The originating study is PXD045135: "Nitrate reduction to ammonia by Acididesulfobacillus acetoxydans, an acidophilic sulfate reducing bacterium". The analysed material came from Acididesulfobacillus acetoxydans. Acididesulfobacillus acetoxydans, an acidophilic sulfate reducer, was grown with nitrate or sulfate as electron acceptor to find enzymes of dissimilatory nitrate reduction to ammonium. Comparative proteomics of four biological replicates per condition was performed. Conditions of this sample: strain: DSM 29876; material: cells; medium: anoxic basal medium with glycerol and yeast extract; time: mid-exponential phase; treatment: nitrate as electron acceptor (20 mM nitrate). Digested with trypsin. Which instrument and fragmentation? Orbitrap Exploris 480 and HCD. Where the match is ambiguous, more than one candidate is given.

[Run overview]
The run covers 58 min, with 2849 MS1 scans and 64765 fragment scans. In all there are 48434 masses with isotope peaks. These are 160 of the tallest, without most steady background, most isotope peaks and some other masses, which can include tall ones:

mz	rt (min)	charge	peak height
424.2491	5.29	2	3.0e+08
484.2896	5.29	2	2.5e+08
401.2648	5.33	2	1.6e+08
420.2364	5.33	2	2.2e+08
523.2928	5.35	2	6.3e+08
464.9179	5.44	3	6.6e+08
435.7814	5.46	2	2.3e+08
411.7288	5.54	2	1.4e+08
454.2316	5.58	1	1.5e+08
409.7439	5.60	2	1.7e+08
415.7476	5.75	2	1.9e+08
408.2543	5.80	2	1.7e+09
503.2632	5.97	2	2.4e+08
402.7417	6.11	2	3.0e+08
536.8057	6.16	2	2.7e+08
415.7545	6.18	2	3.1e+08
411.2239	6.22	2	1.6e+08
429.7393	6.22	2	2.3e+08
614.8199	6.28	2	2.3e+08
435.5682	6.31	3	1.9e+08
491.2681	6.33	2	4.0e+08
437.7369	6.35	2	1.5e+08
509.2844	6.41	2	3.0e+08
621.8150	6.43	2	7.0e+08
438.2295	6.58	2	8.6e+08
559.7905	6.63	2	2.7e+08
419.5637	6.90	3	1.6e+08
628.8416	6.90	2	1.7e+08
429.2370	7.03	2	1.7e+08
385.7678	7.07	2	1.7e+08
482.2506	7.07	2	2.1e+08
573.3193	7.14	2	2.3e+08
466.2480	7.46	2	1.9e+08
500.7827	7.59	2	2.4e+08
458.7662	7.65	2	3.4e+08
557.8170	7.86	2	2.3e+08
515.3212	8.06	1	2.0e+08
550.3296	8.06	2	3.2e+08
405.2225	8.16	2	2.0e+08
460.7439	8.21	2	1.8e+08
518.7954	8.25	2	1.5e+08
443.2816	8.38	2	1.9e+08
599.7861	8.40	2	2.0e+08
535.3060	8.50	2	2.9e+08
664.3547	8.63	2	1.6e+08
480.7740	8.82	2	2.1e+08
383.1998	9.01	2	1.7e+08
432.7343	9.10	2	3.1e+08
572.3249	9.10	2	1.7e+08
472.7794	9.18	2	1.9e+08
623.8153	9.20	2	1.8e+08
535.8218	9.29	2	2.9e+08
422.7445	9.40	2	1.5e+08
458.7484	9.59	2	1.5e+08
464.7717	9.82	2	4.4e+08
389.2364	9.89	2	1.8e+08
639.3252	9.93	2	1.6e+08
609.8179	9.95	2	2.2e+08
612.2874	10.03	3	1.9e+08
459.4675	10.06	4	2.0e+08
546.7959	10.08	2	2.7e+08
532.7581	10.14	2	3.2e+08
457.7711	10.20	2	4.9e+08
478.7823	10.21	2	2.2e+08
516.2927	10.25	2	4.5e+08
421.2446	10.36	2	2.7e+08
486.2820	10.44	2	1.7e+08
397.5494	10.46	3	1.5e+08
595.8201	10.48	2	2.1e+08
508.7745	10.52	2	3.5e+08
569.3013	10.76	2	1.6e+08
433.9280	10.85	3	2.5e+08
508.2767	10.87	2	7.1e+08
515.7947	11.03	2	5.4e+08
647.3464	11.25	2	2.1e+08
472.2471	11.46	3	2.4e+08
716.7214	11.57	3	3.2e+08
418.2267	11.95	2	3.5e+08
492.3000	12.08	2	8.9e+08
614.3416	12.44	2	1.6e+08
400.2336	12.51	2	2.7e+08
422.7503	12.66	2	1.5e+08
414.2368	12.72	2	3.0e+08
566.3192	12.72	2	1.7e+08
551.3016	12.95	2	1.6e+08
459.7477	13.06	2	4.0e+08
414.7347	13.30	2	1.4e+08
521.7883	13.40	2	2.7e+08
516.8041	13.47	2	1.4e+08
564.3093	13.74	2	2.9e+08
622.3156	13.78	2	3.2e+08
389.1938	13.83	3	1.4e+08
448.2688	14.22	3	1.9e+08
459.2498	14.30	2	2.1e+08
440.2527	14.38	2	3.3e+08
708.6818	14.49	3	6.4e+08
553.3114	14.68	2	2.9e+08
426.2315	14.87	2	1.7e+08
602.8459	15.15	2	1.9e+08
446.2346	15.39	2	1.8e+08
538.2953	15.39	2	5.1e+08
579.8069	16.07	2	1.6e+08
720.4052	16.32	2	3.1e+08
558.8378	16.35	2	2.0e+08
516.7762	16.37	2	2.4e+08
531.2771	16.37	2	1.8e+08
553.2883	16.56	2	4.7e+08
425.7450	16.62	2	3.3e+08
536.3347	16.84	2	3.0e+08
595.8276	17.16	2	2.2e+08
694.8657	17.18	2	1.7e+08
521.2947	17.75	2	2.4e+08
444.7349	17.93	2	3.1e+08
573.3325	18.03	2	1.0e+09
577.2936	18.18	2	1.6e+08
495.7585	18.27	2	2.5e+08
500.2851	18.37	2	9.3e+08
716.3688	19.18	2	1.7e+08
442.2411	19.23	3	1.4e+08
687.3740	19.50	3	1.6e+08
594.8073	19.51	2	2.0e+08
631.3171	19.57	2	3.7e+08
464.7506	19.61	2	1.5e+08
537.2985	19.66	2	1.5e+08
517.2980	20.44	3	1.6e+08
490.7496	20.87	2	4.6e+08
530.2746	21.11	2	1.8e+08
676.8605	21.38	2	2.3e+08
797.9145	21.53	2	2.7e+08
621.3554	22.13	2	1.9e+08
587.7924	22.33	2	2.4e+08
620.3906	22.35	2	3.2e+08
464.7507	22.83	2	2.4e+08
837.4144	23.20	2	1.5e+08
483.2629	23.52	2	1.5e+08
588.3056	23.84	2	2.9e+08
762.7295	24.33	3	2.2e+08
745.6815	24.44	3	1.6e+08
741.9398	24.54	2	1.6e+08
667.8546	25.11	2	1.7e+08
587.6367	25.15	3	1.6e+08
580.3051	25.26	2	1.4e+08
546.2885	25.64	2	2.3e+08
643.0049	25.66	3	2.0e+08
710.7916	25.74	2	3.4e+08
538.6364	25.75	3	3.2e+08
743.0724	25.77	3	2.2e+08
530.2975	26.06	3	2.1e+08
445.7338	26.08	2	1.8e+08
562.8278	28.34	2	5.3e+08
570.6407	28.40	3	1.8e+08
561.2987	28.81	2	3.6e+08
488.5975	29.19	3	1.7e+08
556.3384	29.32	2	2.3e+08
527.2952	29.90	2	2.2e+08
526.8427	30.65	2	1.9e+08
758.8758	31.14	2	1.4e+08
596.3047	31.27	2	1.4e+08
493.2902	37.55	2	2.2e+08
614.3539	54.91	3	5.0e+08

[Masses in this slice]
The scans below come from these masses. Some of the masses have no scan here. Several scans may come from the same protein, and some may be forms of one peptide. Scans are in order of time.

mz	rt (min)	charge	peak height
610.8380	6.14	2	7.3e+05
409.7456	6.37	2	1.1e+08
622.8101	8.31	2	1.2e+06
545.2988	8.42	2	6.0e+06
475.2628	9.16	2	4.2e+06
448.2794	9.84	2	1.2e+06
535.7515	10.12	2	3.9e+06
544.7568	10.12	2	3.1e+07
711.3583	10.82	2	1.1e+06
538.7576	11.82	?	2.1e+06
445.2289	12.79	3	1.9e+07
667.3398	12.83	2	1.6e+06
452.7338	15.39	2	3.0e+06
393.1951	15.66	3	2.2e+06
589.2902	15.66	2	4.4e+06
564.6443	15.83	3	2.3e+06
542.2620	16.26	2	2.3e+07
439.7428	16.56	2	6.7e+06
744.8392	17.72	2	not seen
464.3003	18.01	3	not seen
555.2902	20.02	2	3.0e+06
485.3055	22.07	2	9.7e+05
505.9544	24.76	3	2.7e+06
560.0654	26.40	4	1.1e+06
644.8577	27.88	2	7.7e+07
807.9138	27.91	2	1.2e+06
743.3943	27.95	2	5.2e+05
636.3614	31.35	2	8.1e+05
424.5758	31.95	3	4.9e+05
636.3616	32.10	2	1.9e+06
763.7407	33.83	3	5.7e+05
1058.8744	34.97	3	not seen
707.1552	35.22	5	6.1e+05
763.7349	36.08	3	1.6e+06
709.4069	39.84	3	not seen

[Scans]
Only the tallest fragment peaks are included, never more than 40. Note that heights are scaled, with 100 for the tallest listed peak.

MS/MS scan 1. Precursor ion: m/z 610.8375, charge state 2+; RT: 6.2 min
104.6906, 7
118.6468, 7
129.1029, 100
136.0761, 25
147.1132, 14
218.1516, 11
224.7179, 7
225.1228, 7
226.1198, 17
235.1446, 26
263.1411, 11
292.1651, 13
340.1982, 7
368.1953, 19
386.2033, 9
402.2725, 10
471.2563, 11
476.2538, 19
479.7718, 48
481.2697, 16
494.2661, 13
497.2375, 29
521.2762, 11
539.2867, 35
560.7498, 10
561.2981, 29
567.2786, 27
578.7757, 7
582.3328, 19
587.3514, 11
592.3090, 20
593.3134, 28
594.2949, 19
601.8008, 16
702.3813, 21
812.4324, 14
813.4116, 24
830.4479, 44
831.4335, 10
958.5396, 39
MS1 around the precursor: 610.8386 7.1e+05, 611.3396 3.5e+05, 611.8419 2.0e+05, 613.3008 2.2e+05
Fragment assignments:
147.1132  y1 +K
218.1516  y2 +A
402.2725  y4 +LA
587.3514  y6 +GQ
702.3813  y7 +D
830.4479  y8 +Q
958.5396  y9 +K
479.7718  y9++
561.2981  y10++ +Y
263.1411  b2 +VY
129.1029  y1-H2O
812.4324  y8-H2O
813.4116  y8-NH3
471.2563  y9-NH3++
235.1446  a2
292.1651  int(YK)
136.0761  immonium Y
Best hit: VYKQDGQLAAK
Assignment confidence: 0.99

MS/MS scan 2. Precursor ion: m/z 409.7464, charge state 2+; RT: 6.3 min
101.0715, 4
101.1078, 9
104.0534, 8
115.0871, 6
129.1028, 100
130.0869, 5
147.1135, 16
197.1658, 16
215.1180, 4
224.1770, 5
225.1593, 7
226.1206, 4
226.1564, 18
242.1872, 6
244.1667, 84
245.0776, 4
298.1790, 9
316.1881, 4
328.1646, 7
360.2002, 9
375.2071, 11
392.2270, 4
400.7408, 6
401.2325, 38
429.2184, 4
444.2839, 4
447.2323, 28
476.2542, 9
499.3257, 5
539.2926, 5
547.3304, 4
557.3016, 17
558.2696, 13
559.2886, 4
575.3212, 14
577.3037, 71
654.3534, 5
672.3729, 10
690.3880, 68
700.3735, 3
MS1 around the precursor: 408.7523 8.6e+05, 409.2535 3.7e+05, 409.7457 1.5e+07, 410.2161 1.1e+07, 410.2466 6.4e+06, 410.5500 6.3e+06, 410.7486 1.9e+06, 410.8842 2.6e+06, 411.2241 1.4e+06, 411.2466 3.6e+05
Fragment assignments:
147.1135  y1 +K
244.1667  y2 +P
375.2071  y3 +M
476.2542  y4 +T
577.3037  y5 +T
690.3880  y6 +L
242.1872  b2 +KL
444.2839  b4 +TT
575.3212  b5 +M
672.3729  b6 +P
129.1028  y1-H2O
130.0869  y1-NH3
226.1564  y2-H2O
559.2886  y5-H2O
224.1770  b2-H2O
225.1593  b2-NH3
101.1078  a1
547.3304  a5
400.7408  precursor-H2O++
401.2325  precursor-NH3++
298.1790  int(LTT-H2O)
316.1881  int(LTT)
447.2323  int(LTTM)
104.0534  immonium M
Best hit: KLTTMPK
Assignment confidence: 0.99

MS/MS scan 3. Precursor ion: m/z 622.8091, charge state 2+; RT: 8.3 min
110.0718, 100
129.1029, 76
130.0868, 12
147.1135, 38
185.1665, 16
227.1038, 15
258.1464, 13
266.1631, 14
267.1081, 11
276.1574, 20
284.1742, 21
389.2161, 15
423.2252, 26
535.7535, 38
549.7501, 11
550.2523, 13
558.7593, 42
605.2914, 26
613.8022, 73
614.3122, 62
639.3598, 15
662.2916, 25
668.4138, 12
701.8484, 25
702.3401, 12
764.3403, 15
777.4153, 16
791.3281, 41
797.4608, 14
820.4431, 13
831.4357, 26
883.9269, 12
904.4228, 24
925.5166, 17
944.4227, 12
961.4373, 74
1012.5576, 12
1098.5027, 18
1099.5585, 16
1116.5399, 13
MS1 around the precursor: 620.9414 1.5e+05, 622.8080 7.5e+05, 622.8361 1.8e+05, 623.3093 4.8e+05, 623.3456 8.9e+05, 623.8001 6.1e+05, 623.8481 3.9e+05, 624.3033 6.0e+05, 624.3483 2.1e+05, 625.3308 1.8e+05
Fragment assignments:
147.1135  y1 +K
284.1742  y2 +H
662.2916  b5
791.3281  b6 +E
904.4228  b7 +L
961.4373  b8 +G
1098.5027  b9 +H
549.7501  b9++
129.1029  y1-H2O
130.0868  y1-NH3
266.1631  y2-H2O
535.7535  y9-H2O++
944.4227  b8-NH3
613.8022  precursor-H2O++
110.0718  immonium H
550.2523  b9++ isotope
Best hit: REFNDELGHK
Assignment confidence: 0.99

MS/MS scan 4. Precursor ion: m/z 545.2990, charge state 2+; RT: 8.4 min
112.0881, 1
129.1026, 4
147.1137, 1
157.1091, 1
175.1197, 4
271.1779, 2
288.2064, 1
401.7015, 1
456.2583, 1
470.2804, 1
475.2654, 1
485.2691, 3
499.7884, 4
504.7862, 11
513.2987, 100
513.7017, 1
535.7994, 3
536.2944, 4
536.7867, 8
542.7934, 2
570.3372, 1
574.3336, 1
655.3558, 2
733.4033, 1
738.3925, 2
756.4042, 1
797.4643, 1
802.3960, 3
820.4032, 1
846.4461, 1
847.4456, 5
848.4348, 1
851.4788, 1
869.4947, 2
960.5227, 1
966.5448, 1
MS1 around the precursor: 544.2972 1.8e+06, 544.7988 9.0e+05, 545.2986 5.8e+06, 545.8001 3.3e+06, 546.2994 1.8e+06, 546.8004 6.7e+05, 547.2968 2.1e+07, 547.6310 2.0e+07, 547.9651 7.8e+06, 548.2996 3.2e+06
Fragment assignments:
175.1197  y1 +R
288.2064  y2 +I
820.4032  y8
456.2583  b4
655.3558  b7 +GAA
802.3960  b8 +M(+15.99)
401.7015  b8++
157.1091  y1-H2O
271.1779  y2-NH3
570.3372  y6-CH4SO
756.4042  y8-CH4SO
869.4947  y9-CH4SO
738.3925  b8-CH4SO
851.4788  b9-CH4SO
513.2987  precursor-CH4SO++
536.2944  precursor-H2O++
536.7867  precursor-NH3++
112.0881  immonium R-NH3
Best hit: RIGEGAAM(+15.99)IR
Assignment confidence: 0.90

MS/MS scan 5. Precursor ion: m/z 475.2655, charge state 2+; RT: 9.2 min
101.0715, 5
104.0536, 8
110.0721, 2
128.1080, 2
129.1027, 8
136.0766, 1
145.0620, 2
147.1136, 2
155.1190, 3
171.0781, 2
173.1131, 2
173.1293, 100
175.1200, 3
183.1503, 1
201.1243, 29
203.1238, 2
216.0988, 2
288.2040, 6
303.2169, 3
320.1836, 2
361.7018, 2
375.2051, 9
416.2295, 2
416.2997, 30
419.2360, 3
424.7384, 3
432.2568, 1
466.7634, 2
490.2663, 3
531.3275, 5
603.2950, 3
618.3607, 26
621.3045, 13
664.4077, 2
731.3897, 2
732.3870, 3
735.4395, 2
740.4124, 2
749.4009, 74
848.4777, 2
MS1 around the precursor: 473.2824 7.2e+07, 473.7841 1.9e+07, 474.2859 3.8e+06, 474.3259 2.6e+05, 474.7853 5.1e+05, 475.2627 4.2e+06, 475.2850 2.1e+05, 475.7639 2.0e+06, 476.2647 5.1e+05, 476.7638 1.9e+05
Fragment assignments:
147.1136  y1 +K
303.2169  y2 +R
416.2997  y3 +I
531.3275  y4 +D
618.3607  y5 +S
749.4009  y6 +M
375.2051  y6++
848.4777  y7 +V
424.7384  y7++
201.1243  b2 +TV
129.1027  y1-H2O
731.3897  y6-H2O
416.2295  y7-NH3++
173.1293  a2
104.0536  immonium M
Best hit: TVMSDIRK
Assignment confidence: 0.99

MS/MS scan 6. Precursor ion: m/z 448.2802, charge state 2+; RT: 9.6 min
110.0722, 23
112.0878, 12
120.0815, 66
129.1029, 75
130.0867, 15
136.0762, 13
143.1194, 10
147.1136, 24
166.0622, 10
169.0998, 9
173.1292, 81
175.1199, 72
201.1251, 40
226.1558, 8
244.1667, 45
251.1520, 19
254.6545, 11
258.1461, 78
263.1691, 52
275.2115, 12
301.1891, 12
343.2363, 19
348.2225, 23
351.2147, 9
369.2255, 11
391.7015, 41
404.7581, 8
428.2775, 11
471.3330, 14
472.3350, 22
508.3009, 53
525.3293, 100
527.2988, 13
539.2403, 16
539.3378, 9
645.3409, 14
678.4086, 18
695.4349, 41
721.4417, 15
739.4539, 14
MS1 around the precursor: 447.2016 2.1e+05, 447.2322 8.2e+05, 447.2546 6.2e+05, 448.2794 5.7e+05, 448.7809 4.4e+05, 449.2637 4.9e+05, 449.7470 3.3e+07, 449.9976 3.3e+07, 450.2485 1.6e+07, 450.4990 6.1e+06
Fragment assignments:
175.1199  y1 +R
428.2775  y3 +PR
525.3293  y4 +P
263.1691  y4++
695.4349  y6 +GL
348.2225  y6++
404.7581  y7++ +L
201.1251  b2 +SL
258.1461  b3 +G
721.4417  b7
508.3009  y4-NH3
254.6545  y4-NH3++
678.4086  y6-NH3
173.1292  a2
351.2147  int(PPR)
112.0878  immonium R-NH3
Best hit: SLGLPPRR
Assignment confidence: 0.99

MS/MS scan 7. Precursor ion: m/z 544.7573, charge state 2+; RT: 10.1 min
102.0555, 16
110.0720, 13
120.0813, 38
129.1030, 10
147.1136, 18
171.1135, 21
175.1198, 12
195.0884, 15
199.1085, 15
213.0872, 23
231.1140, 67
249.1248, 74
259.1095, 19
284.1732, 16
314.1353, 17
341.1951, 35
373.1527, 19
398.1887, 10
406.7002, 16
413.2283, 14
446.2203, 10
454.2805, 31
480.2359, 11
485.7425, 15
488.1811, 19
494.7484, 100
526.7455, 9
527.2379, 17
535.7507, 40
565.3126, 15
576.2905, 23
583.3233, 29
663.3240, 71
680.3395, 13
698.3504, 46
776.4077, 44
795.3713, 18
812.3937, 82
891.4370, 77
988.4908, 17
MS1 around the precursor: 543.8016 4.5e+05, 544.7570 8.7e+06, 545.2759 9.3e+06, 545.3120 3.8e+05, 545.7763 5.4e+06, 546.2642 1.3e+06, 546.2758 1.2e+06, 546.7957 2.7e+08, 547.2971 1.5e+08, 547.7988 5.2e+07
Fragment assignments:
147.1136  y1 +K
284.1732  y2 +H
341.1951  y3 +G
454.2805  y4 +L
583.3233  y5 +E
698.3504  y6 +D
812.3937  y7 +N
406.7002  y7++
480.2359  y8++ +F
129.1030  y1-H2O
565.3126  y5-H2O
680.3395  y6-H2O
795.3713  y7-NH3
398.1887  y7-NH3++
259.1095  b2-H2O
373.1527  b3-H2O
488.1811  b4-H2O
102.0555  a1
249.1248  a2
535.7507  precursor-H2O++
171.1135  int(LG)
195.0884  int(GH)
110.0720  immonium H
120.0813  immonium F
Best hit: EFNDELGHK
Assignment confidence: 0.99
Another precursor seems to contribute: TPDLSYHTR/2 at m/z 545.27, with y1 175.1198, b2 199.1085, b3 314.1353, y3 413.2283, y4 576.2905, y5 663.3240, y6 776.4077, y7 891.4370, y8 988.4908

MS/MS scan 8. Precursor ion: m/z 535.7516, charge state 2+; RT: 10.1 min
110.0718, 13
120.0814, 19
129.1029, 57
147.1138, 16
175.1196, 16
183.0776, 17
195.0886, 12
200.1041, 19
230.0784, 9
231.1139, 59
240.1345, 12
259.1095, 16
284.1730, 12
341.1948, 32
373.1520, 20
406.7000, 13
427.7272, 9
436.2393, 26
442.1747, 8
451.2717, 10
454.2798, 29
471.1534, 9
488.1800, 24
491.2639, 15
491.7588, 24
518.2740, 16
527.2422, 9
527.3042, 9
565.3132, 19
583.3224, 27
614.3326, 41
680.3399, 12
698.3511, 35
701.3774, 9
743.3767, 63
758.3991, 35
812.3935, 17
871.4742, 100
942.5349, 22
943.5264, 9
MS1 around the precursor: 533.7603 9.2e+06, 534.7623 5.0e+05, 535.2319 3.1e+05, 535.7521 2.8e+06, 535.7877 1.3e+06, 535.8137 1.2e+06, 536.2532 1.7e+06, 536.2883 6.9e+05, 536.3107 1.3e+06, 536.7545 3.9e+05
Relative to scan 7, the neutral mass is about 18.01 Da lighter. The peaks in common include that scan's y1, y2, y3, y4, y5, y6, y7 and y7++.
Fragment assignments:
147.1138  y1 +K
284.1730  y2 +H
341.1948  y3 +G
454.2798  y4 +L
583.3224  y5 +E
698.3511  y6 +D
812.3935  y7 +N
406.7000  y7++
259.1095  b2 +(-18.01)-EF
373.1520  b3 +N
488.1800  b4 +D
129.1029  y1-H2O
565.3132  y5-H2O
680.3399  y6-H2O
471.1534  b4-NH3
231.1139  a2
527.2422  precursor-NH3++
195.0886  int(GH)
230.0784  int(ND)
110.0718  immonium H
120.0814  immonium F
Best hit: (-18.01)-EFNDELGHK
Assignment confidence: 0.75

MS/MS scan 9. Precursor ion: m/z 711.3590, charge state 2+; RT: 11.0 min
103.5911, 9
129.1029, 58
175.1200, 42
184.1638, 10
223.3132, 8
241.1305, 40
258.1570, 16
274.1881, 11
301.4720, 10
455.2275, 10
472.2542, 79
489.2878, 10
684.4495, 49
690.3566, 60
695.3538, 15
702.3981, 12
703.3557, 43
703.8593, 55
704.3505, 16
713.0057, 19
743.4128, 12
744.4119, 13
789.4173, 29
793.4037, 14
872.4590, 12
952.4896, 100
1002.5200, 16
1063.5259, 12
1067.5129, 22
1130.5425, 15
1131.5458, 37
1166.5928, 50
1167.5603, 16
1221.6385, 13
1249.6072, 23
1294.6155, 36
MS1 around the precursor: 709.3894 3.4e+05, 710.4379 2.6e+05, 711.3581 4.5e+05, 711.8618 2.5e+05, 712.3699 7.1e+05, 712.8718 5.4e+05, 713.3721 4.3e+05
Fragment assignments:
175.1200  y1 +R
743.4128  y7
872.4590  y8 +E
1130.5425  y10 +EE
Best hit: KYEEELQAQAGR
Assignment confidence: 0.90

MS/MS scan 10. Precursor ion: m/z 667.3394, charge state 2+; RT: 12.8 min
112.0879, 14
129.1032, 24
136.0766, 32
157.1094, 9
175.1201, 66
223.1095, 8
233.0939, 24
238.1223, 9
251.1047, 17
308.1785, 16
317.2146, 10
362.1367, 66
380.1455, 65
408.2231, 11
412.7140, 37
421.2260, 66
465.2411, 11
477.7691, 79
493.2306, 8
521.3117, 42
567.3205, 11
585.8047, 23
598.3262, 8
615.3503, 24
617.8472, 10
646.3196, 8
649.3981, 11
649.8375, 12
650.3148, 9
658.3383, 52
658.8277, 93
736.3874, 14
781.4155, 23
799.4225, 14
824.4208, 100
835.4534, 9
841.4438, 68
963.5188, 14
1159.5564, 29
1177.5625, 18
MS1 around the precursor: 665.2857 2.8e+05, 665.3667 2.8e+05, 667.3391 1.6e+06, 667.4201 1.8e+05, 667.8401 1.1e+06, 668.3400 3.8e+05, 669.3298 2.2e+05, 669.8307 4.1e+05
Fragment assignments:
175.1201  y1 +R
615.3503  y4 +HFR
841.4438  y6 +PE
421.2260  y6++
477.7691  y7++ +I
585.8047  y9++ +SE
251.1047  b2 +YS
380.1455  b3 +E
493.2306  b4 +I
1159.5564  b9
157.1094  y1-H2O
598.3262  y4-NH3
824.4208  y6-NH3
412.7140  y6-NH3++
233.0939  b2-H2O
362.1367  b3-H2O
223.1095  a2
658.3383  precursor-H2O++
658.8277  precursor-NH3++
112.0879  immonium R-NH3
136.0766  immonium Y
Best hit: YSEIPEHFRR
Assignment confidence: 0.99

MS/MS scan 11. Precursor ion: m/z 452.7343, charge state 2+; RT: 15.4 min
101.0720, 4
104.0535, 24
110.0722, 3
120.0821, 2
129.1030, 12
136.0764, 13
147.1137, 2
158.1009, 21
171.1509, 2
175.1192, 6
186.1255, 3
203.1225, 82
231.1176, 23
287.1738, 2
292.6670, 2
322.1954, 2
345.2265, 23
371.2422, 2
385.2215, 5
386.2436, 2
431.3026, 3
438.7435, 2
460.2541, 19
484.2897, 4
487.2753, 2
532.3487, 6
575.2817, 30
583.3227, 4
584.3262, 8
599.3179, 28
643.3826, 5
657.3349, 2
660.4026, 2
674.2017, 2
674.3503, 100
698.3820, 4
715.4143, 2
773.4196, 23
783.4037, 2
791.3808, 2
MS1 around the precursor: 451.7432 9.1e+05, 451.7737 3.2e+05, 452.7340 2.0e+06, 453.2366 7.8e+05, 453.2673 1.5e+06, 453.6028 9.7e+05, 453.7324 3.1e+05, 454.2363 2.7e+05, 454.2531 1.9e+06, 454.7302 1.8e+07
Fragment assignments:
175.1192  y1 +R
345.2265  y3 +GL
460.2541  y4 +D
575.2817  y5 +D
674.3503  y6 +V
773.4196  y7 +V
231.1176  b2 +MV
203.1225  a2
104.0535  immonium M
Best hit: MVVDDGLR
Assignment confidence: 0.99
Another precursor seems to contribute: RIDVDVQTGKVK/3 at m/z 453.27, with y1 147.1137, b3 385.2215, y4 431.3026, b4 484.2897, y5 532.3487, b5 599.3179

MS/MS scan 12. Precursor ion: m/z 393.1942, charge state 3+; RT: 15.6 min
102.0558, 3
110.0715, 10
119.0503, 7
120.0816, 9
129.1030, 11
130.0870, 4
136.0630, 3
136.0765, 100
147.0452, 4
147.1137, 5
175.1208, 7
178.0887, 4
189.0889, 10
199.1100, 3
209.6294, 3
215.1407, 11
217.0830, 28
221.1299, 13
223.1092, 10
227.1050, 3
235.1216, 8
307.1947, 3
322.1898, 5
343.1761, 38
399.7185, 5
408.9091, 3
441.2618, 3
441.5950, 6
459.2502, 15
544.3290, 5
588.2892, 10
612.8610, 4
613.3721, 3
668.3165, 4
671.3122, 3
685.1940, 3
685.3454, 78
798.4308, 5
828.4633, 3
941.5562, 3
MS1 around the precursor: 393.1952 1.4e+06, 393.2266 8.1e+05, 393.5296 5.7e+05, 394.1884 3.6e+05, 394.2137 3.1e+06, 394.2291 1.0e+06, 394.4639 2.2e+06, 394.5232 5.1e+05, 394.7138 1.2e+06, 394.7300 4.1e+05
Compared with scan 10, this peptide measures about 156.10 Da lighter. Recurring here: that scan's y1. Moved by the same mass, divided by the ion's charge: scan 10's y4 to 459.2502 (y3 here), y6 to 685.3454 (y5 here), y6++ to 343.1761 (y5++ here), y7++ to 399.7185 (y6++ here).
Fragment assignments:
175.1208  y1 +R
322.1898  y2 +F
459.2502  y3 +H
588.2892  y4 +E
685.3454  y5 +P
343.1761  y5++
798.4308  y6 +I
399.7185  y6++
668.3165  y5-NH3
223.1092  a2
189.0889  int(SE-CO)
199.1100  int(PE-CO)
217.0830  int(SE)
227.1050  int(PE)
102.0558  immonium E
110.0715  immonium H
120.0816  immonium F
136.0765  immonium Y
Best hit: YSEIPEHFR
Assignment confidence: 0.99

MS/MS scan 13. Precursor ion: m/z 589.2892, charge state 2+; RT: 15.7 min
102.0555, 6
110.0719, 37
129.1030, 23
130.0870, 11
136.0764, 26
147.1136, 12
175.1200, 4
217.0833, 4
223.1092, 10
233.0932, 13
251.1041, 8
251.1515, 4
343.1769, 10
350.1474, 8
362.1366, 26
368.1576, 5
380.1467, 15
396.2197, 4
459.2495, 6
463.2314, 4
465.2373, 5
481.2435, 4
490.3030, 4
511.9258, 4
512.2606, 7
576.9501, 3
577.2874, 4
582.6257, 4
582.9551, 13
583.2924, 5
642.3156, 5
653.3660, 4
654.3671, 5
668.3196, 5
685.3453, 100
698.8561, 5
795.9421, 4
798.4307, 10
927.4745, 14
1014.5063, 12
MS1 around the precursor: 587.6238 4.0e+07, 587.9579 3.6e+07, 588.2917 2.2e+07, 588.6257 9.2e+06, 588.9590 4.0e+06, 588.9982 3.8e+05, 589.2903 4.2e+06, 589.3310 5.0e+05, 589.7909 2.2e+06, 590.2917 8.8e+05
Same neutral mass as scan 12, in a different charge state and at about the same time. Recurring here: scan 12's y1, y3, y5, y5++ and y6.
Fragment assignments:
175.1200  y1 +R
459.2495  y3 +HF
685.3453  y5 +PE
343.1769  y5++
798.4307  y6 +I
927.4745  y7 +E
1014.5063  y8 +S
251.1041  b2 +YS
380.1467  b3 +E
668.3196  y5-NH3
233.0932  b2-H2O
362.1366  b3-H2O
223.1092  a2
217.0833  int(SE)
102.0555  immonium E
110.0719  immonium H
136.0764  immonium Y
Best hit: YSEIPEHFR
Assignment confidence: 0.99

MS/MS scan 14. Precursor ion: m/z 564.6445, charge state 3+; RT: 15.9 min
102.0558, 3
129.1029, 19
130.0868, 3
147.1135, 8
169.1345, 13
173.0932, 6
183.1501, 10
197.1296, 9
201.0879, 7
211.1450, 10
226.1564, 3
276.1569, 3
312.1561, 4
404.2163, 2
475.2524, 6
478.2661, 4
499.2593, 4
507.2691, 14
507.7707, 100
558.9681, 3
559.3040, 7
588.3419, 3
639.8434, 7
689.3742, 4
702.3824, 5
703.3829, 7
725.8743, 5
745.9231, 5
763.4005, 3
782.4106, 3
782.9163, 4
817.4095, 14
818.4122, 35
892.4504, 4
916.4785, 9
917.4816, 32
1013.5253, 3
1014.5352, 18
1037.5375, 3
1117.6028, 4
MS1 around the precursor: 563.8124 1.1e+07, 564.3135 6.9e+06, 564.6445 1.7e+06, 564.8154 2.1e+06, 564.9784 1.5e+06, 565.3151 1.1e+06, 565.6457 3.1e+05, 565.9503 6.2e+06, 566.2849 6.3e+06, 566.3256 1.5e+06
Fragment assignments:
147.1135  y1 +K
763.4005  y7
892.4504  y8 +E
1117.6028  y10 +PK
559.3040  y10++
725.8743  y13++ +TTM
782.4106  y14++ +L
702.3824  b12++
129.1029  y1-H2O
130.0868  y1-NH3
558.9681  precursor-NH3+++
102.0558  immonium E
782.9163  y14++ isotope
Best hit: KLTTMPKEELMTAAK
Assignment confidence: 0.90
Another precursor seems to contribute: LPVDNLAQEK/2 at m/z 563.81, with b2 211.1450, y2 276.1569, y3 404.2163, y4 475.2524, y5 588.3419, y7 817.4095, y8 916.4785

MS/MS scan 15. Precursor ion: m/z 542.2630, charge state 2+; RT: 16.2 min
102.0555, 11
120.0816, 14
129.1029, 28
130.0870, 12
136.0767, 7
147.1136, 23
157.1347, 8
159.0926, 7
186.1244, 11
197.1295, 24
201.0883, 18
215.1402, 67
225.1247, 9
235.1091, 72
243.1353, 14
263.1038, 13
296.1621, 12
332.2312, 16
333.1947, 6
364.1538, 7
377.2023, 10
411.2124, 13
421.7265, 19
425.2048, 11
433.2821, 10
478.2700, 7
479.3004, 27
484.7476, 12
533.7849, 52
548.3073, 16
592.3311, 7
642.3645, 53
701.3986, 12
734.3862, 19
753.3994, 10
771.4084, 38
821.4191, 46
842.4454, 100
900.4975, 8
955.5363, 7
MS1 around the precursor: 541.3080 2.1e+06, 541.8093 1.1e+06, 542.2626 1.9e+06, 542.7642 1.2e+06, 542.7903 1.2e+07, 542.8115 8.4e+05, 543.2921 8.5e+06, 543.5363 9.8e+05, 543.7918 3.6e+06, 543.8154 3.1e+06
Fragment assignments:
147.1136  y1 +K
433.2821  y4 +KSA
548.3073  y5 +D
734.3862  y6 +W
821.4191  y7 +S
411.2124  y7++
484.7476  y8++ +F
263.1038  b2 +DF
129.1029  y1-H2O
130.0870  y1-NH3
235.1091  a2
120.0816  immonium F
159.0926  immonium W
Best hit: DFSWDKSAK
Assignment confidence: 0.99
Another precursor seems to contribute: ELAEYFGKK/2 at m/z 542.79, with b2 243.1353, y3 332.2312, y4 479.3004, y5 642.3645, y6 771.4084, y7 842.4454

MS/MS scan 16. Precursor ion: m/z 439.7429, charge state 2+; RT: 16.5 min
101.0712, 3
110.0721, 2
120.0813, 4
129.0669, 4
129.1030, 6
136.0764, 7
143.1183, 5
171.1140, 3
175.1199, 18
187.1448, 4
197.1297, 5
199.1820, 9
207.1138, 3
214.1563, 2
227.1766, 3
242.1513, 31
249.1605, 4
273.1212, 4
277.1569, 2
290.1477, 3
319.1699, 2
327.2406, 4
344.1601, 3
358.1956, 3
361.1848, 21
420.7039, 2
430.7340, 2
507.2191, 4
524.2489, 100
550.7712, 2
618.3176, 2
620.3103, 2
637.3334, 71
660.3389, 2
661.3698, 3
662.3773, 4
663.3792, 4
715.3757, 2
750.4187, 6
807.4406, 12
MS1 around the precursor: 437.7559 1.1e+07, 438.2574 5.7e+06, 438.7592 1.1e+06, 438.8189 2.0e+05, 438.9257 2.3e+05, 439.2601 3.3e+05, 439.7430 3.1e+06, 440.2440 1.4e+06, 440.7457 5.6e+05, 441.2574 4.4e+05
Fragment assignments:
175.1199  y1 +R
290.1477  y2 +D
361.1848  y3 +A
524.2489  y4 +Y
637.3334  y5 +L
319.1699  y5++
750.4187  y6 +L
807.4406  y7 +G
129.0669  b2 +AG
242.1513  b3 +L
273.1212  y2-NH3
344.1601  y3-NH3
507.2191  y4-NH3
620.3103  y5-NH3
101.0712  a2
214.1563  a3
430.7340  precursor-H2O++
143.1183  int(GL-CO)
171.1140  int(GL)
199.1820  int(LL-CO)
227.1766  int(LL)
249.1605  int(LY-CO)
277.1569  int(LY)
136.0764  immonium Y
Best hit: AGLLYADR
Assignment confidence: 0.99

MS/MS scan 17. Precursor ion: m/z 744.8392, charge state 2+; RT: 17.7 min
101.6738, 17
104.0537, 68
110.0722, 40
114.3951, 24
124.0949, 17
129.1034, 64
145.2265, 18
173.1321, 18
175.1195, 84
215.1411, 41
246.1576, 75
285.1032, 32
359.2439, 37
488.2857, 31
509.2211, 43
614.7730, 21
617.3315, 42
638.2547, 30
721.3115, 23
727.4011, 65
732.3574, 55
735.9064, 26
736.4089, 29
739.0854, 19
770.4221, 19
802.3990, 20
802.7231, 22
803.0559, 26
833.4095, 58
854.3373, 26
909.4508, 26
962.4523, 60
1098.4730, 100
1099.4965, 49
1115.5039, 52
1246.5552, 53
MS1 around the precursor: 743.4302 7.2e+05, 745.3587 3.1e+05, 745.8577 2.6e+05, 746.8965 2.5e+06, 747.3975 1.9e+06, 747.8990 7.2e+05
Fragment assignments:
175.1195  y1 +R
246.1576  y2 +A
359.2439  y3 +I
488.2857  y4 +E
617.3315  y5 +E
732.3574  y6 +D
833.4095  y7 +T
962.4523  y8 +E
1099.4965  y9 +H
1246.5552  y10 +M(+15.99)
614.7730  y10-H2O++
509.2211  b4-H2O
854.3373  b7-H2O
215.1411  a2
285.1032  int(M(+15.99)H)
104.0537  immonium M
110.0722  immonium H
Best hit: ELM(+15.99)HETDEEIAR
Assignment confidence: 0.98

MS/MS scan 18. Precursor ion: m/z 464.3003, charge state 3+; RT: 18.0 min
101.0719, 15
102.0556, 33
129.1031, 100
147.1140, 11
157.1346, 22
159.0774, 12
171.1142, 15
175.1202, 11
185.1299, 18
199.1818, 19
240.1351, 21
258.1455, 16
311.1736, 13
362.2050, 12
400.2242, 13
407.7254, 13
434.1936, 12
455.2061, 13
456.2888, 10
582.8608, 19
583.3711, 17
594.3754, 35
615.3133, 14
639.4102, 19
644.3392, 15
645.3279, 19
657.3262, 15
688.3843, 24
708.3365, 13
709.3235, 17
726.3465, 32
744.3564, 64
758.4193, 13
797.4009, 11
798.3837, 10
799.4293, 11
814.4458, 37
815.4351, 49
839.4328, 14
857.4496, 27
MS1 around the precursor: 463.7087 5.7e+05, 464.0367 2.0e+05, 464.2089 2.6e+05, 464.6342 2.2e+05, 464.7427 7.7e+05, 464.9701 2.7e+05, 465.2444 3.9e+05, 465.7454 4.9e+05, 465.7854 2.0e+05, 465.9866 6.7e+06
Fragment assignments:
147.1140  y1 +K
594.3754  y5
582.8608  y10++
639.4102  y11++ +L
129.1031  y1-H2O
199.1818  a2
102.0556  immonium E
Best hit: ILSLLEKPPRPK
Assignment confidence: 0.90

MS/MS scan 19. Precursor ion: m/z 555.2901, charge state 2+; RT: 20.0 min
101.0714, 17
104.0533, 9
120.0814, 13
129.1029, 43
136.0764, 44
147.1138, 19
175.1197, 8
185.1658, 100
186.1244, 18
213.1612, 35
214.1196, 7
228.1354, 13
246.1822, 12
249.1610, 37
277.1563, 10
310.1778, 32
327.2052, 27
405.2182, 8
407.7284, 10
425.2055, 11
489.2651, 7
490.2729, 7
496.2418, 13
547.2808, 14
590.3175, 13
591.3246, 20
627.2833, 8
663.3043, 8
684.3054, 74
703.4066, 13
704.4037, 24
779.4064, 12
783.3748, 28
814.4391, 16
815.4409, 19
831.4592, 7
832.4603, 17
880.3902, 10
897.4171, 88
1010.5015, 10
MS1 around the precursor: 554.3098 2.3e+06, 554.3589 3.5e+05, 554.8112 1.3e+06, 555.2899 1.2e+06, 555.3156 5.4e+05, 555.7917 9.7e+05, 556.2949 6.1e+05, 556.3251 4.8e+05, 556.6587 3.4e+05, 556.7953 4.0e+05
Fragment assignments:
147.1138  y1 +K
310.1778  y2 +Y
425.2055  y3 +D
496.2418  y4 +A
627.2833  y5 +M
684.3054  y6 +G
783.3748  y7 +V
897.4171  y8 +N
1010.5015  y9 +I
213.1612  b2 +VI
327.2052  b3 +N
129.1029  y1-H2O
880.3902  y8-NH3
185.1658  a2
186.1244  int(NV-CO)
214.1196  int(NV)
228.1354  int(IN)
104.0533  immonium M
136.0764  immonium Y
Best hit: VINVGMADYK
Assignment confidence: 0.99
Another precursor seems to contribute: YLQLTGADVK/2 at m/z 554.31, with y2 246.1822, b2 277.1563, b3 405.2182, y6 590.3175, y7 703.4066, y8 831.4592

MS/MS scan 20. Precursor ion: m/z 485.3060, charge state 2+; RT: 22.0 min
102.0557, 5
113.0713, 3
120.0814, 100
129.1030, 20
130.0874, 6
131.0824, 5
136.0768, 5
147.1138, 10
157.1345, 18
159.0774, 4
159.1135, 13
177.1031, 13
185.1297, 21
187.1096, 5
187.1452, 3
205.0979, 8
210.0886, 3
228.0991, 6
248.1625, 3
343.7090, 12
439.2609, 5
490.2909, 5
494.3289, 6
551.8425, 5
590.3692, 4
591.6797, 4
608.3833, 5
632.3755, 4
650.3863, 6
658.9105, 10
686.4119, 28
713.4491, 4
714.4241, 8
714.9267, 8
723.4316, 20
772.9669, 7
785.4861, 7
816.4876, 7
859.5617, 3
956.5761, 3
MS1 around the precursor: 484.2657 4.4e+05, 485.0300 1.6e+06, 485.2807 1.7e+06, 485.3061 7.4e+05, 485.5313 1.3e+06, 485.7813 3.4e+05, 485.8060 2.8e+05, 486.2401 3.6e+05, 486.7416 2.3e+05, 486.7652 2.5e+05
Fragment assignments:
147.1138  y1 +K
248.1625  y2 +T
490.2909  y4 +LE
686.4119  y6 +PV
343.7090  y6++
785.4861  y7 +V
185.1297  b2 +AI
129.1030  y1-H2O
130.0874  y1-NH3
157.1345  a2
439.2609  int(PVLE)
102.0557  immonium E
Best hit: AIVPVLETK
Assignment confidence: 0.99

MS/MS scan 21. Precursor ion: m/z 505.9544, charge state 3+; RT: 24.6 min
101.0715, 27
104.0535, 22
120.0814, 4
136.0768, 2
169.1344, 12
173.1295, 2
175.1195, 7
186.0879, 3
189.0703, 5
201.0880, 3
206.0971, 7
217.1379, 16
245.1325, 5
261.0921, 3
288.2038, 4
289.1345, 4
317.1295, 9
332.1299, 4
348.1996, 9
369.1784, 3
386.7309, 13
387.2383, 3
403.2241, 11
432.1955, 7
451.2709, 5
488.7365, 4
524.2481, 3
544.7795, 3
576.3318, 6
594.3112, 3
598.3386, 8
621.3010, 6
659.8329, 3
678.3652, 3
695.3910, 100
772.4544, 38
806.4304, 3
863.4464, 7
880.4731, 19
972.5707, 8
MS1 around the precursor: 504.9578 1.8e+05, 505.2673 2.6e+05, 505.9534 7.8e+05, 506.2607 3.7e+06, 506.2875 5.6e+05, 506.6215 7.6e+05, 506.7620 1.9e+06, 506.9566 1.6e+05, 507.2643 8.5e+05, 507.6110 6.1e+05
Fragment assignments:
175.1195  y1 +R
576.3318  y5
772.4544  y7 +PV
386.7309  y7++
972.5707  y9 +SI
245.1325  b2 +IM
217.1379  a2
332.1299  int(MEA)
104.0535  immonium M
Best hit: IMEAVSIPVMAKAR
Assignment confidence: 0.90
Another precursor seems to contribute: MGQPFYLR/2 at m/z 506.26, with b2 189.0703, y2 288.2038, b3 317.1295, y3 451.2709, y4 598.3386, y5 695.3910, y7 880.4731

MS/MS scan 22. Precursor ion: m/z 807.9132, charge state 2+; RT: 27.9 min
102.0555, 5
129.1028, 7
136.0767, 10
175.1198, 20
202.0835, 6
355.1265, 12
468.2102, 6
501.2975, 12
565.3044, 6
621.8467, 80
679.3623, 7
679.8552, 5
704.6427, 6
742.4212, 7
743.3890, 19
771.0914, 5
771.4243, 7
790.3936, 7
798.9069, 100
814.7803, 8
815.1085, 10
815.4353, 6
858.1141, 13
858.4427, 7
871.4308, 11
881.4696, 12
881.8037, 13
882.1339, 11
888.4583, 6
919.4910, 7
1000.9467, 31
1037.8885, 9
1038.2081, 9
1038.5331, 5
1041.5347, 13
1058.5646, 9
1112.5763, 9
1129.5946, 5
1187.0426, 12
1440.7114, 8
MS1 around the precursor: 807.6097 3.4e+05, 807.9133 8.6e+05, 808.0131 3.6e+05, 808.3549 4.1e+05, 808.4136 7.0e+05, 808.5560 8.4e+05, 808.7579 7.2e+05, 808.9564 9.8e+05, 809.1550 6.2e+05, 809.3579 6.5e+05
Fragment assignments:
175.1198  y1 +R
888.4583  y7
1058.5646  y9 +GL
1129.5946  y10 +A
565.3044  y10++
621.8467  y11++ +L
679.3623  y12++ +D
743.3890  y13++ +Q
1440.7114  b13
871.4308  y7-NH3
1041.5347  y9-NH3
1112.5763  y10-NH3
355.1265  b3-H2O
468.2102  b4-H2O
102.0555  a1
798.9069  precursor-H2O++
Best hit: EQDLAGLGEEELRR
Assignment confidence: 0.99

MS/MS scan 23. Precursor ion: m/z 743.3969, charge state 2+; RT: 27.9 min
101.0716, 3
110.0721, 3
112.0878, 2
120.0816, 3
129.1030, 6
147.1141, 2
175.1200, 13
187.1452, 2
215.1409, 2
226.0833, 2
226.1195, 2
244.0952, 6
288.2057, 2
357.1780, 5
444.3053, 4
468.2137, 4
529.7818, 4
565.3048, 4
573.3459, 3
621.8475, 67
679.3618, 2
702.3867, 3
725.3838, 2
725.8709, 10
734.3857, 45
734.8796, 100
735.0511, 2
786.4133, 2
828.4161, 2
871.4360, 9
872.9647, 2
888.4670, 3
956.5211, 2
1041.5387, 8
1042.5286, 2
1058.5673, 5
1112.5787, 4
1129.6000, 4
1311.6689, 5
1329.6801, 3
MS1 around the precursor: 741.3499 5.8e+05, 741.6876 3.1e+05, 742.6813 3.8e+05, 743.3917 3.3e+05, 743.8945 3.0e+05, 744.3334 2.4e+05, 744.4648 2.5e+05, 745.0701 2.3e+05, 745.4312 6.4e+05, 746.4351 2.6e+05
Against scan 22, the neutral mass is about 129.03 Da lighter. Recurring here: that scan's y1, y7, y9, y10, y10++, y11++ and y12++. Shifted by that mass: scan 22's b13 to 1311.6689 (b12 here).
Fragment assignments:
175.1200  y1 +R
444.3053  y3 +LR
573.3459  y4 +E
702.3867  y5 +E
888.4670  y7 +GE
1058.5673  y9 +GL
529.7818  y9++
1129.6000  y10 +A
565.3048  y10++
621.8475  y11++ +L
679.3618  y12++ +D
244.0952  b2 +QD
357.1780  b3 +L
1311.6689  b12
871.4360  y7-NH3
1041.5387  y9-NH3
1112.5787  y10-NH3
226.0833  b2-H2O
468.2137  b5-NH3
101.0716  a1
734.3857  precursor-H2O++
734.8796  precursor-NH3++
112.0878  immonium R-NH3
Best hit: QDLAGLGEEELRR
Assignment confidence: 0.90

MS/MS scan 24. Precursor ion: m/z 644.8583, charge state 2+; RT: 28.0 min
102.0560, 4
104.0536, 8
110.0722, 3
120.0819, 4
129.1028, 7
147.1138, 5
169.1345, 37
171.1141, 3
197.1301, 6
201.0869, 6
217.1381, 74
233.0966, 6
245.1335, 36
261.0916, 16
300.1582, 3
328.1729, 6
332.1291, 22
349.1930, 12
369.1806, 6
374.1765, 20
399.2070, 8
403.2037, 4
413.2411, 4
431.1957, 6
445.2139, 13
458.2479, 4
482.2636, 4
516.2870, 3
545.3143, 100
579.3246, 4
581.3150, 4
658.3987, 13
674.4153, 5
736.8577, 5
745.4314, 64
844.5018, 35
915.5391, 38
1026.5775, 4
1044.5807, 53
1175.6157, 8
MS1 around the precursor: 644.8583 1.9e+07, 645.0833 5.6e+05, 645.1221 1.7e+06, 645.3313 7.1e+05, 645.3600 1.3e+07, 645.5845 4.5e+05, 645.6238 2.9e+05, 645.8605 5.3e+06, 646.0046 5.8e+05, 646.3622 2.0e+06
Compared with scan 21, the neutral mass is about 227.14 Da lighter. The peaks in common include that scan's b2. Shifted by that mass: scan 21's y5 to 349.1930 (y3 here), y7 to 545.3143 (y5 here), y9 to 745.4314 (y7 here).
Fragment assignments:
147.1138  y1 +K
349.1930  y3 +MA
545.3143  y5 +PV
658.3987  y6 +I
745.4314  y7 +S
844.5018  y8 +V
915.5391  y9 +A
1044.5807  y10 +E
1175.6157  y11 +M
245.1335  b2 +IM
374.1765  b3 +E
445.2139  b4 +A
129.1028  y1-H2O
1026.5775  y10-H2O
217.1381  a2
169.1345  int(PV-CO)
171.1141  int(AV)
197.1301  int(PV)
201.0869  int(EA)
233.0966  int(ME-CO)
261.0916  int(ME)
300.1582  int(EAV)
328.1729  int(PVM)
332.1291  int(MEA)
399.2070  int(PVMA)
431.1957  int(MEAV)
102.0560  immonium E
104.0536  immonium M
Best hit: IMEAVSIPVMAK
Assignment confidence: 0.99

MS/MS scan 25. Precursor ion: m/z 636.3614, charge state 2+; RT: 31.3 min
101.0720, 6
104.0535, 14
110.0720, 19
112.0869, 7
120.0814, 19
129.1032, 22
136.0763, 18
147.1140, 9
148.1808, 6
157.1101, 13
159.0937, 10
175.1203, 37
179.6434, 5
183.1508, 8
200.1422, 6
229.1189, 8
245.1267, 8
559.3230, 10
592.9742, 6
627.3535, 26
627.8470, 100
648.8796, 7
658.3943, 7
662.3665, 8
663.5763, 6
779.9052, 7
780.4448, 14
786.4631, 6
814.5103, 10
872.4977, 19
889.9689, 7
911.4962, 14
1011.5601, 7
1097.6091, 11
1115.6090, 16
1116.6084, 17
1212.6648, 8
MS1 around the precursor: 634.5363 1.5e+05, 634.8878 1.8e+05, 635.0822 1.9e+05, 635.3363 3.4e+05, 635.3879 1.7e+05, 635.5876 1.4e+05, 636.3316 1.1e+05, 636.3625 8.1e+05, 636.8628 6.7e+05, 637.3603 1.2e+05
Fragment assignments:
175.1203  y1 +R
662.3665  y6
872.4977  y8 +PL
1115.6090  y10 +GW
780.4448  b7
911.4962  b8 +M
1097.6091  b10 +VS
157.1101  y1-H2O
245.1267  y2-NH3
627.3535  precursor-H2O++
627.8470  precursor-NH3++
104.0535  immonium M
112.0869  immonium R-NH3
159.0937  immonium W
1116.6084  y10 isotope
Best hit: RGWPLLGMVSR
Assignment confidence: 0.99

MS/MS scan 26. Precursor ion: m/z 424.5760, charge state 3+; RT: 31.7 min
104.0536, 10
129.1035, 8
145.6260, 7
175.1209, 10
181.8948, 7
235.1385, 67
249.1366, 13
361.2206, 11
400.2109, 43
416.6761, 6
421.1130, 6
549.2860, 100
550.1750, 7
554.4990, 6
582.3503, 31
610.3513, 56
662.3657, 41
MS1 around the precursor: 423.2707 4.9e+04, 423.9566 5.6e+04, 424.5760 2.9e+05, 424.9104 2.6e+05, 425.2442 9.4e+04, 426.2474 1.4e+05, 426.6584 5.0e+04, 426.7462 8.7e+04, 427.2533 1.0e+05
Fragment assignments:
175.1209  y1 +R
361.2206  y3 +VS
549.2860  y5 +GM
662.3657  y6 +L
400.2109  b3 +RGW
249.1366  b4++ +P
610.3513  b5 +L
104.0536  immonium M
Best hit: RGWPLLGMVSR
Assignment confidence: 0.99

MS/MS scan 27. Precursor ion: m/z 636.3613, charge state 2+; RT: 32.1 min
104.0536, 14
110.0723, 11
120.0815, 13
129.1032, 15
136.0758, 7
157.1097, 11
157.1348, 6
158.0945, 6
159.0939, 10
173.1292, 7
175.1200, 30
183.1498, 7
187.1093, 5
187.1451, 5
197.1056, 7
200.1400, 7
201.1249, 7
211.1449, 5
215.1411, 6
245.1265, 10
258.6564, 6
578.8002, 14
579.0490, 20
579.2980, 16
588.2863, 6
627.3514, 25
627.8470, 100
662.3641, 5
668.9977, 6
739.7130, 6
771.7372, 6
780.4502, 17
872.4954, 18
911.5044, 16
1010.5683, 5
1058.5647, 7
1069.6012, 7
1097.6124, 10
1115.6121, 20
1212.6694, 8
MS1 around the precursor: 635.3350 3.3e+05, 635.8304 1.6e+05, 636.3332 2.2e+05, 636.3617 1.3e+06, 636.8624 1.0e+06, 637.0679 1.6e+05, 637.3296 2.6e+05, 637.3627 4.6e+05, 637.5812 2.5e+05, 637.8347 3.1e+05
Same precursor as scan 25. The peaks in common include scan 25's b7, b8, b10, y1, y6, y8 and y10.
Fragment assignments:
175.1200  y1 +R
662.3641  y6
872.4954  y8 +PL
1058.5647  y9 +W
1115.6121  y10 +G
780.4502  b7
911.5044  b8 +M
1010.5683  b9 +V
1097.6124  b10 +S
157.1097  y1-H2O
158.0945  y1-NH3
245.1265  y2-NH3
197.1056  b2-NH3
1069.6012  a10
627.3514  precursor-H2O++
627.8470  precursor-NH3++
183.1498  int(PL-CO)
187.1093  int(VS)
211.1449  int(PL)
104.0536  immonium M
159.0939  immonium W
Best hit: RGWPLLGMVSR
Assignment confidence: 0.99

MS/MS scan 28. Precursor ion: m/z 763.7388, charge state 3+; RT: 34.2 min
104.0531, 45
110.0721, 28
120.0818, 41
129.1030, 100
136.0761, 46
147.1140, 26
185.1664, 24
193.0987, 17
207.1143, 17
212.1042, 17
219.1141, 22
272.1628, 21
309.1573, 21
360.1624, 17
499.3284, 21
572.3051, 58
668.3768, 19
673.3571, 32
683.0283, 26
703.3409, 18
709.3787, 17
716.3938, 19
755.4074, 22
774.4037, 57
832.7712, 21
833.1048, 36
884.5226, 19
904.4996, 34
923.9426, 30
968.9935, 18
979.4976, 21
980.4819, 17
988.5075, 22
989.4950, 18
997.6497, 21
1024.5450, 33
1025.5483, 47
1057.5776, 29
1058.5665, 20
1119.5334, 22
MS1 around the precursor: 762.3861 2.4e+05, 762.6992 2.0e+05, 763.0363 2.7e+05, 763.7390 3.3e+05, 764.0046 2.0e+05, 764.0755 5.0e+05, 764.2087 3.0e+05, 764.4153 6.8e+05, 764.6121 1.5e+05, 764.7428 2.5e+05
Fragment assignments:
147.1140  y1 +K
572.3051  y5
673.3571  y6 +T
774.4037  y7 +T
988.5075  y9 +DV
1119.5334  y10 +M
272.1628  b3 +TGL
1057.5776  b11
129.1030  y1-H2O
360.1624  int(IMD)
104.0531  immonium M
Best hit: TGLAEMLKGGVIMDVTTPEQAK
Assignment confidence: 0.90

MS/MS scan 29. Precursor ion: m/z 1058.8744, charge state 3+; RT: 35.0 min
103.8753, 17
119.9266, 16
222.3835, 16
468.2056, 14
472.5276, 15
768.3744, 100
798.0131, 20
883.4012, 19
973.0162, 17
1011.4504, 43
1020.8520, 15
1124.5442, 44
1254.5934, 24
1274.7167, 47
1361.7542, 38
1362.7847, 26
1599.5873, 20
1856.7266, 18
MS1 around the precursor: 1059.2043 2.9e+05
Fragment assignments:
768.3744  y6
883.4012  y7 +D
1011.4504  y8 +Q
1124.5442  y9 +I
1274.7167  b12
1361.7542  b13 +S
Best hit: AGLLYADRITTVSPTYAQEIQDPFYGER
Assignment confidence: 0.60

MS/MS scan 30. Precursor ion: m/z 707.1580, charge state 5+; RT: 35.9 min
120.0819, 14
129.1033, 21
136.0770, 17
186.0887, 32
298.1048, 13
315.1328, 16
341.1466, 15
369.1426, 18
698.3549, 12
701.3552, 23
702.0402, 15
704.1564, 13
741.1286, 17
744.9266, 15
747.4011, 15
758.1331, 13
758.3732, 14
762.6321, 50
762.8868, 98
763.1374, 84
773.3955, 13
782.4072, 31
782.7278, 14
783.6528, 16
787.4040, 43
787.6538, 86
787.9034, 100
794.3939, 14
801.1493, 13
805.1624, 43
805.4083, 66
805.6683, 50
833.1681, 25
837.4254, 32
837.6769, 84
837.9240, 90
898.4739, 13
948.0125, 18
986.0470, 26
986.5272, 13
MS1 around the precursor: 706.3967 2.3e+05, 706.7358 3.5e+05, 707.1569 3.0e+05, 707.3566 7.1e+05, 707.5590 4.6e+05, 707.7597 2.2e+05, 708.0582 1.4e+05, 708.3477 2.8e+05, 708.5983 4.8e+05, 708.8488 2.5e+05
Fragment assignments: nothing assigned
Best hit: no confident match

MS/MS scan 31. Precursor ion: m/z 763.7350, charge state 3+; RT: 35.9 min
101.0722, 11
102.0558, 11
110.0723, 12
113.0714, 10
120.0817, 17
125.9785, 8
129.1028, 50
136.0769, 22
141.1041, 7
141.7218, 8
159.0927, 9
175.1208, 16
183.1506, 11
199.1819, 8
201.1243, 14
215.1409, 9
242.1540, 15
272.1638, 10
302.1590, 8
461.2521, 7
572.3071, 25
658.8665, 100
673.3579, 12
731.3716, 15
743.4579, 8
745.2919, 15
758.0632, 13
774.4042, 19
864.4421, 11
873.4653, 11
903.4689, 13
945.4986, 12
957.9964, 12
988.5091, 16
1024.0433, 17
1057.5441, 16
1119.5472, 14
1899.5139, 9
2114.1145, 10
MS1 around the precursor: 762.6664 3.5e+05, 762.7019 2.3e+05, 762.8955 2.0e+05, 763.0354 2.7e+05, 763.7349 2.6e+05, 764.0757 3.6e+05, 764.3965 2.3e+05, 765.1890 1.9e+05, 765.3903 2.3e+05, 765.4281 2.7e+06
Same precursor as scan 28, but 2 min later. Shared peaks include that scan's b3, y5, y6, y7, y9 and y10.
Fragment assignments:
572.3071  y5
673.3579  y6 +T
774.4042  y7 +T
873.4653  y8 +V
988.5091  y9 +D
1119.5472  y10 +M
272.1638  b3 +TGL
129.1028  y1-H2O
201.1243  y2-NH3
2114.1145  y20-NH3
1057.5441  y20-NH3++
758.0632  precursor-NH3+++
242.1540  int(GLA)
101.0722  immonium Q
102.0558  immonium E
Best hit: TGLAEMLKGGVIMDVTTPEQAK
Assignment confidence: 0.90

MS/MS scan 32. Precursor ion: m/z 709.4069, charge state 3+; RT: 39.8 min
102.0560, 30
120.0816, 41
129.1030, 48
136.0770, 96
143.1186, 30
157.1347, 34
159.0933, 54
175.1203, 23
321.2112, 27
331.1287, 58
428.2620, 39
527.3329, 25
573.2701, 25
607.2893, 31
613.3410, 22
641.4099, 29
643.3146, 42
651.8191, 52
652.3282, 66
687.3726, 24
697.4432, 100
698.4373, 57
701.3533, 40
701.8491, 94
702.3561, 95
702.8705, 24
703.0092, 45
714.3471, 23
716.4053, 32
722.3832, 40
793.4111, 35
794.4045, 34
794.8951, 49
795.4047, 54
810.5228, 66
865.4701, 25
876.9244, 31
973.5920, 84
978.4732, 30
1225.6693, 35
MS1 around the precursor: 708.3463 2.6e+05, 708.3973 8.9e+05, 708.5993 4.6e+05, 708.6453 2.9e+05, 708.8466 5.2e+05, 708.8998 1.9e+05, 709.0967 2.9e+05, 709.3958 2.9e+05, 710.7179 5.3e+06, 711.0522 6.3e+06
Fragment assignments: nothing assigned
Best hit: no reliable match

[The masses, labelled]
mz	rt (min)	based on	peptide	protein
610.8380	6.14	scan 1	VYKQDGQLAAK	HotDog domain protein (A0A8S0WZJ6)
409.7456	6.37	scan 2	KLTTMPK	pdxS
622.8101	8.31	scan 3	REFNDELGHK	glgA
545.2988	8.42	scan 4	RIGEGAAM(+15.99)IR	pdxS
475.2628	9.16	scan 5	TVMSDIRK	pdxS
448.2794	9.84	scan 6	SLGLPPRR	glgA
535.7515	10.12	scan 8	(-18.01)-EFNDELGHK (uncertain)	glgA, if the peptide is right
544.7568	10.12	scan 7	EFNDELGHK	glgA
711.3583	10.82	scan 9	KYEEELQAQAGR	glgA
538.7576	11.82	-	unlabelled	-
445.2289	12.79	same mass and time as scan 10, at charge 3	YSEIPEHFRR	glgA
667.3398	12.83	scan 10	YSEIPEHFRR	glgA
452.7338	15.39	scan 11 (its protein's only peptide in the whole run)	MVVDDGLR	Ig-like domain from next to BRCA1 protein (A0A8S0XA84) (rests on one peptide)
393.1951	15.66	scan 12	YSEIPEHFR	glgA
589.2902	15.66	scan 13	YSEIPEHFR	glgA
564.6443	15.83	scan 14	KLTTMPKEELMTAAK	pdxS
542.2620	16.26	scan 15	DFSWDKSAK	glgA
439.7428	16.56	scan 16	AGLLYADR	glgA
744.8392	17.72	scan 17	ELM(+15.99)HETDEEIAR	tpiA
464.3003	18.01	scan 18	ILSLLEKPPRPK	Stage 0 sporulation protein A homolog (A0A8S0VX02)
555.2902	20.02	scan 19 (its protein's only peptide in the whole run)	VINVGMADYK	cheD (rests on one peptide)
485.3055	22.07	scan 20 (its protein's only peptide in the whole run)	AIVPVLETK	Metallo-dependent phosphatase-like (A0A8S0WMK1) (rests on one peptide)
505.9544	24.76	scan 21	IMEAVSIPVMAKAR	pdxS
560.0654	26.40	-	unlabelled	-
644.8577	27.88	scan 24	IMEAVSIPVMAK	pdxS
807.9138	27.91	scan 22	EQDLAGLGEEELRR	tpiA
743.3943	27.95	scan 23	QDLAGLGEEELRR	tpiA
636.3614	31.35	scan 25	RGWPLLGMVSR	glgA
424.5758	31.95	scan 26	RGWPLLGMVSR	glgA
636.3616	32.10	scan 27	RGWPLLGMVSR	glgA
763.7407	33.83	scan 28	TGLAEMLKGGVIMDVTTPEQAK	pdxS
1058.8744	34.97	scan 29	AGLLYADRITTVSPTYAQEIQDPFYGER (uncertain)	glgA, if the peptide is right
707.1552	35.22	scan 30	unlabelled	-
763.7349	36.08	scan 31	TGLAEMLKGGVIMDVTTPEQAK	pdxS
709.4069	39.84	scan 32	unlabelled	-

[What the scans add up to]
- Scans 2, 4, 5, 14, 21, 24, 28 and 31: 7 peptides of Pyridoxal 5'-phosphate synthase subunit PdxS (pdxS, A0A8S0XAI0). These scans cover residues 11-32, 70-83, 138-147 and 166-187 of its 294 residues.
- Scans 3, 6, 7, 9, 10, 12, 13, 15, 16, 25, 26 and 27: 9 peptides of Glycogen synthase (glgA, A0A8S0X0U8). These scans cover residues 44-53, 204-211, 284-301, 334-345, 354-363 and 458-466 of its 476 residues. Scans 8 and 29 may belong here too.
- Scans 17, 22 and 23: 3 peptides of Triosephosphate isomerase (tpiA, A0A8S0WVL2). These scans cover residues 102-113 and 150-163 of its 251 residues.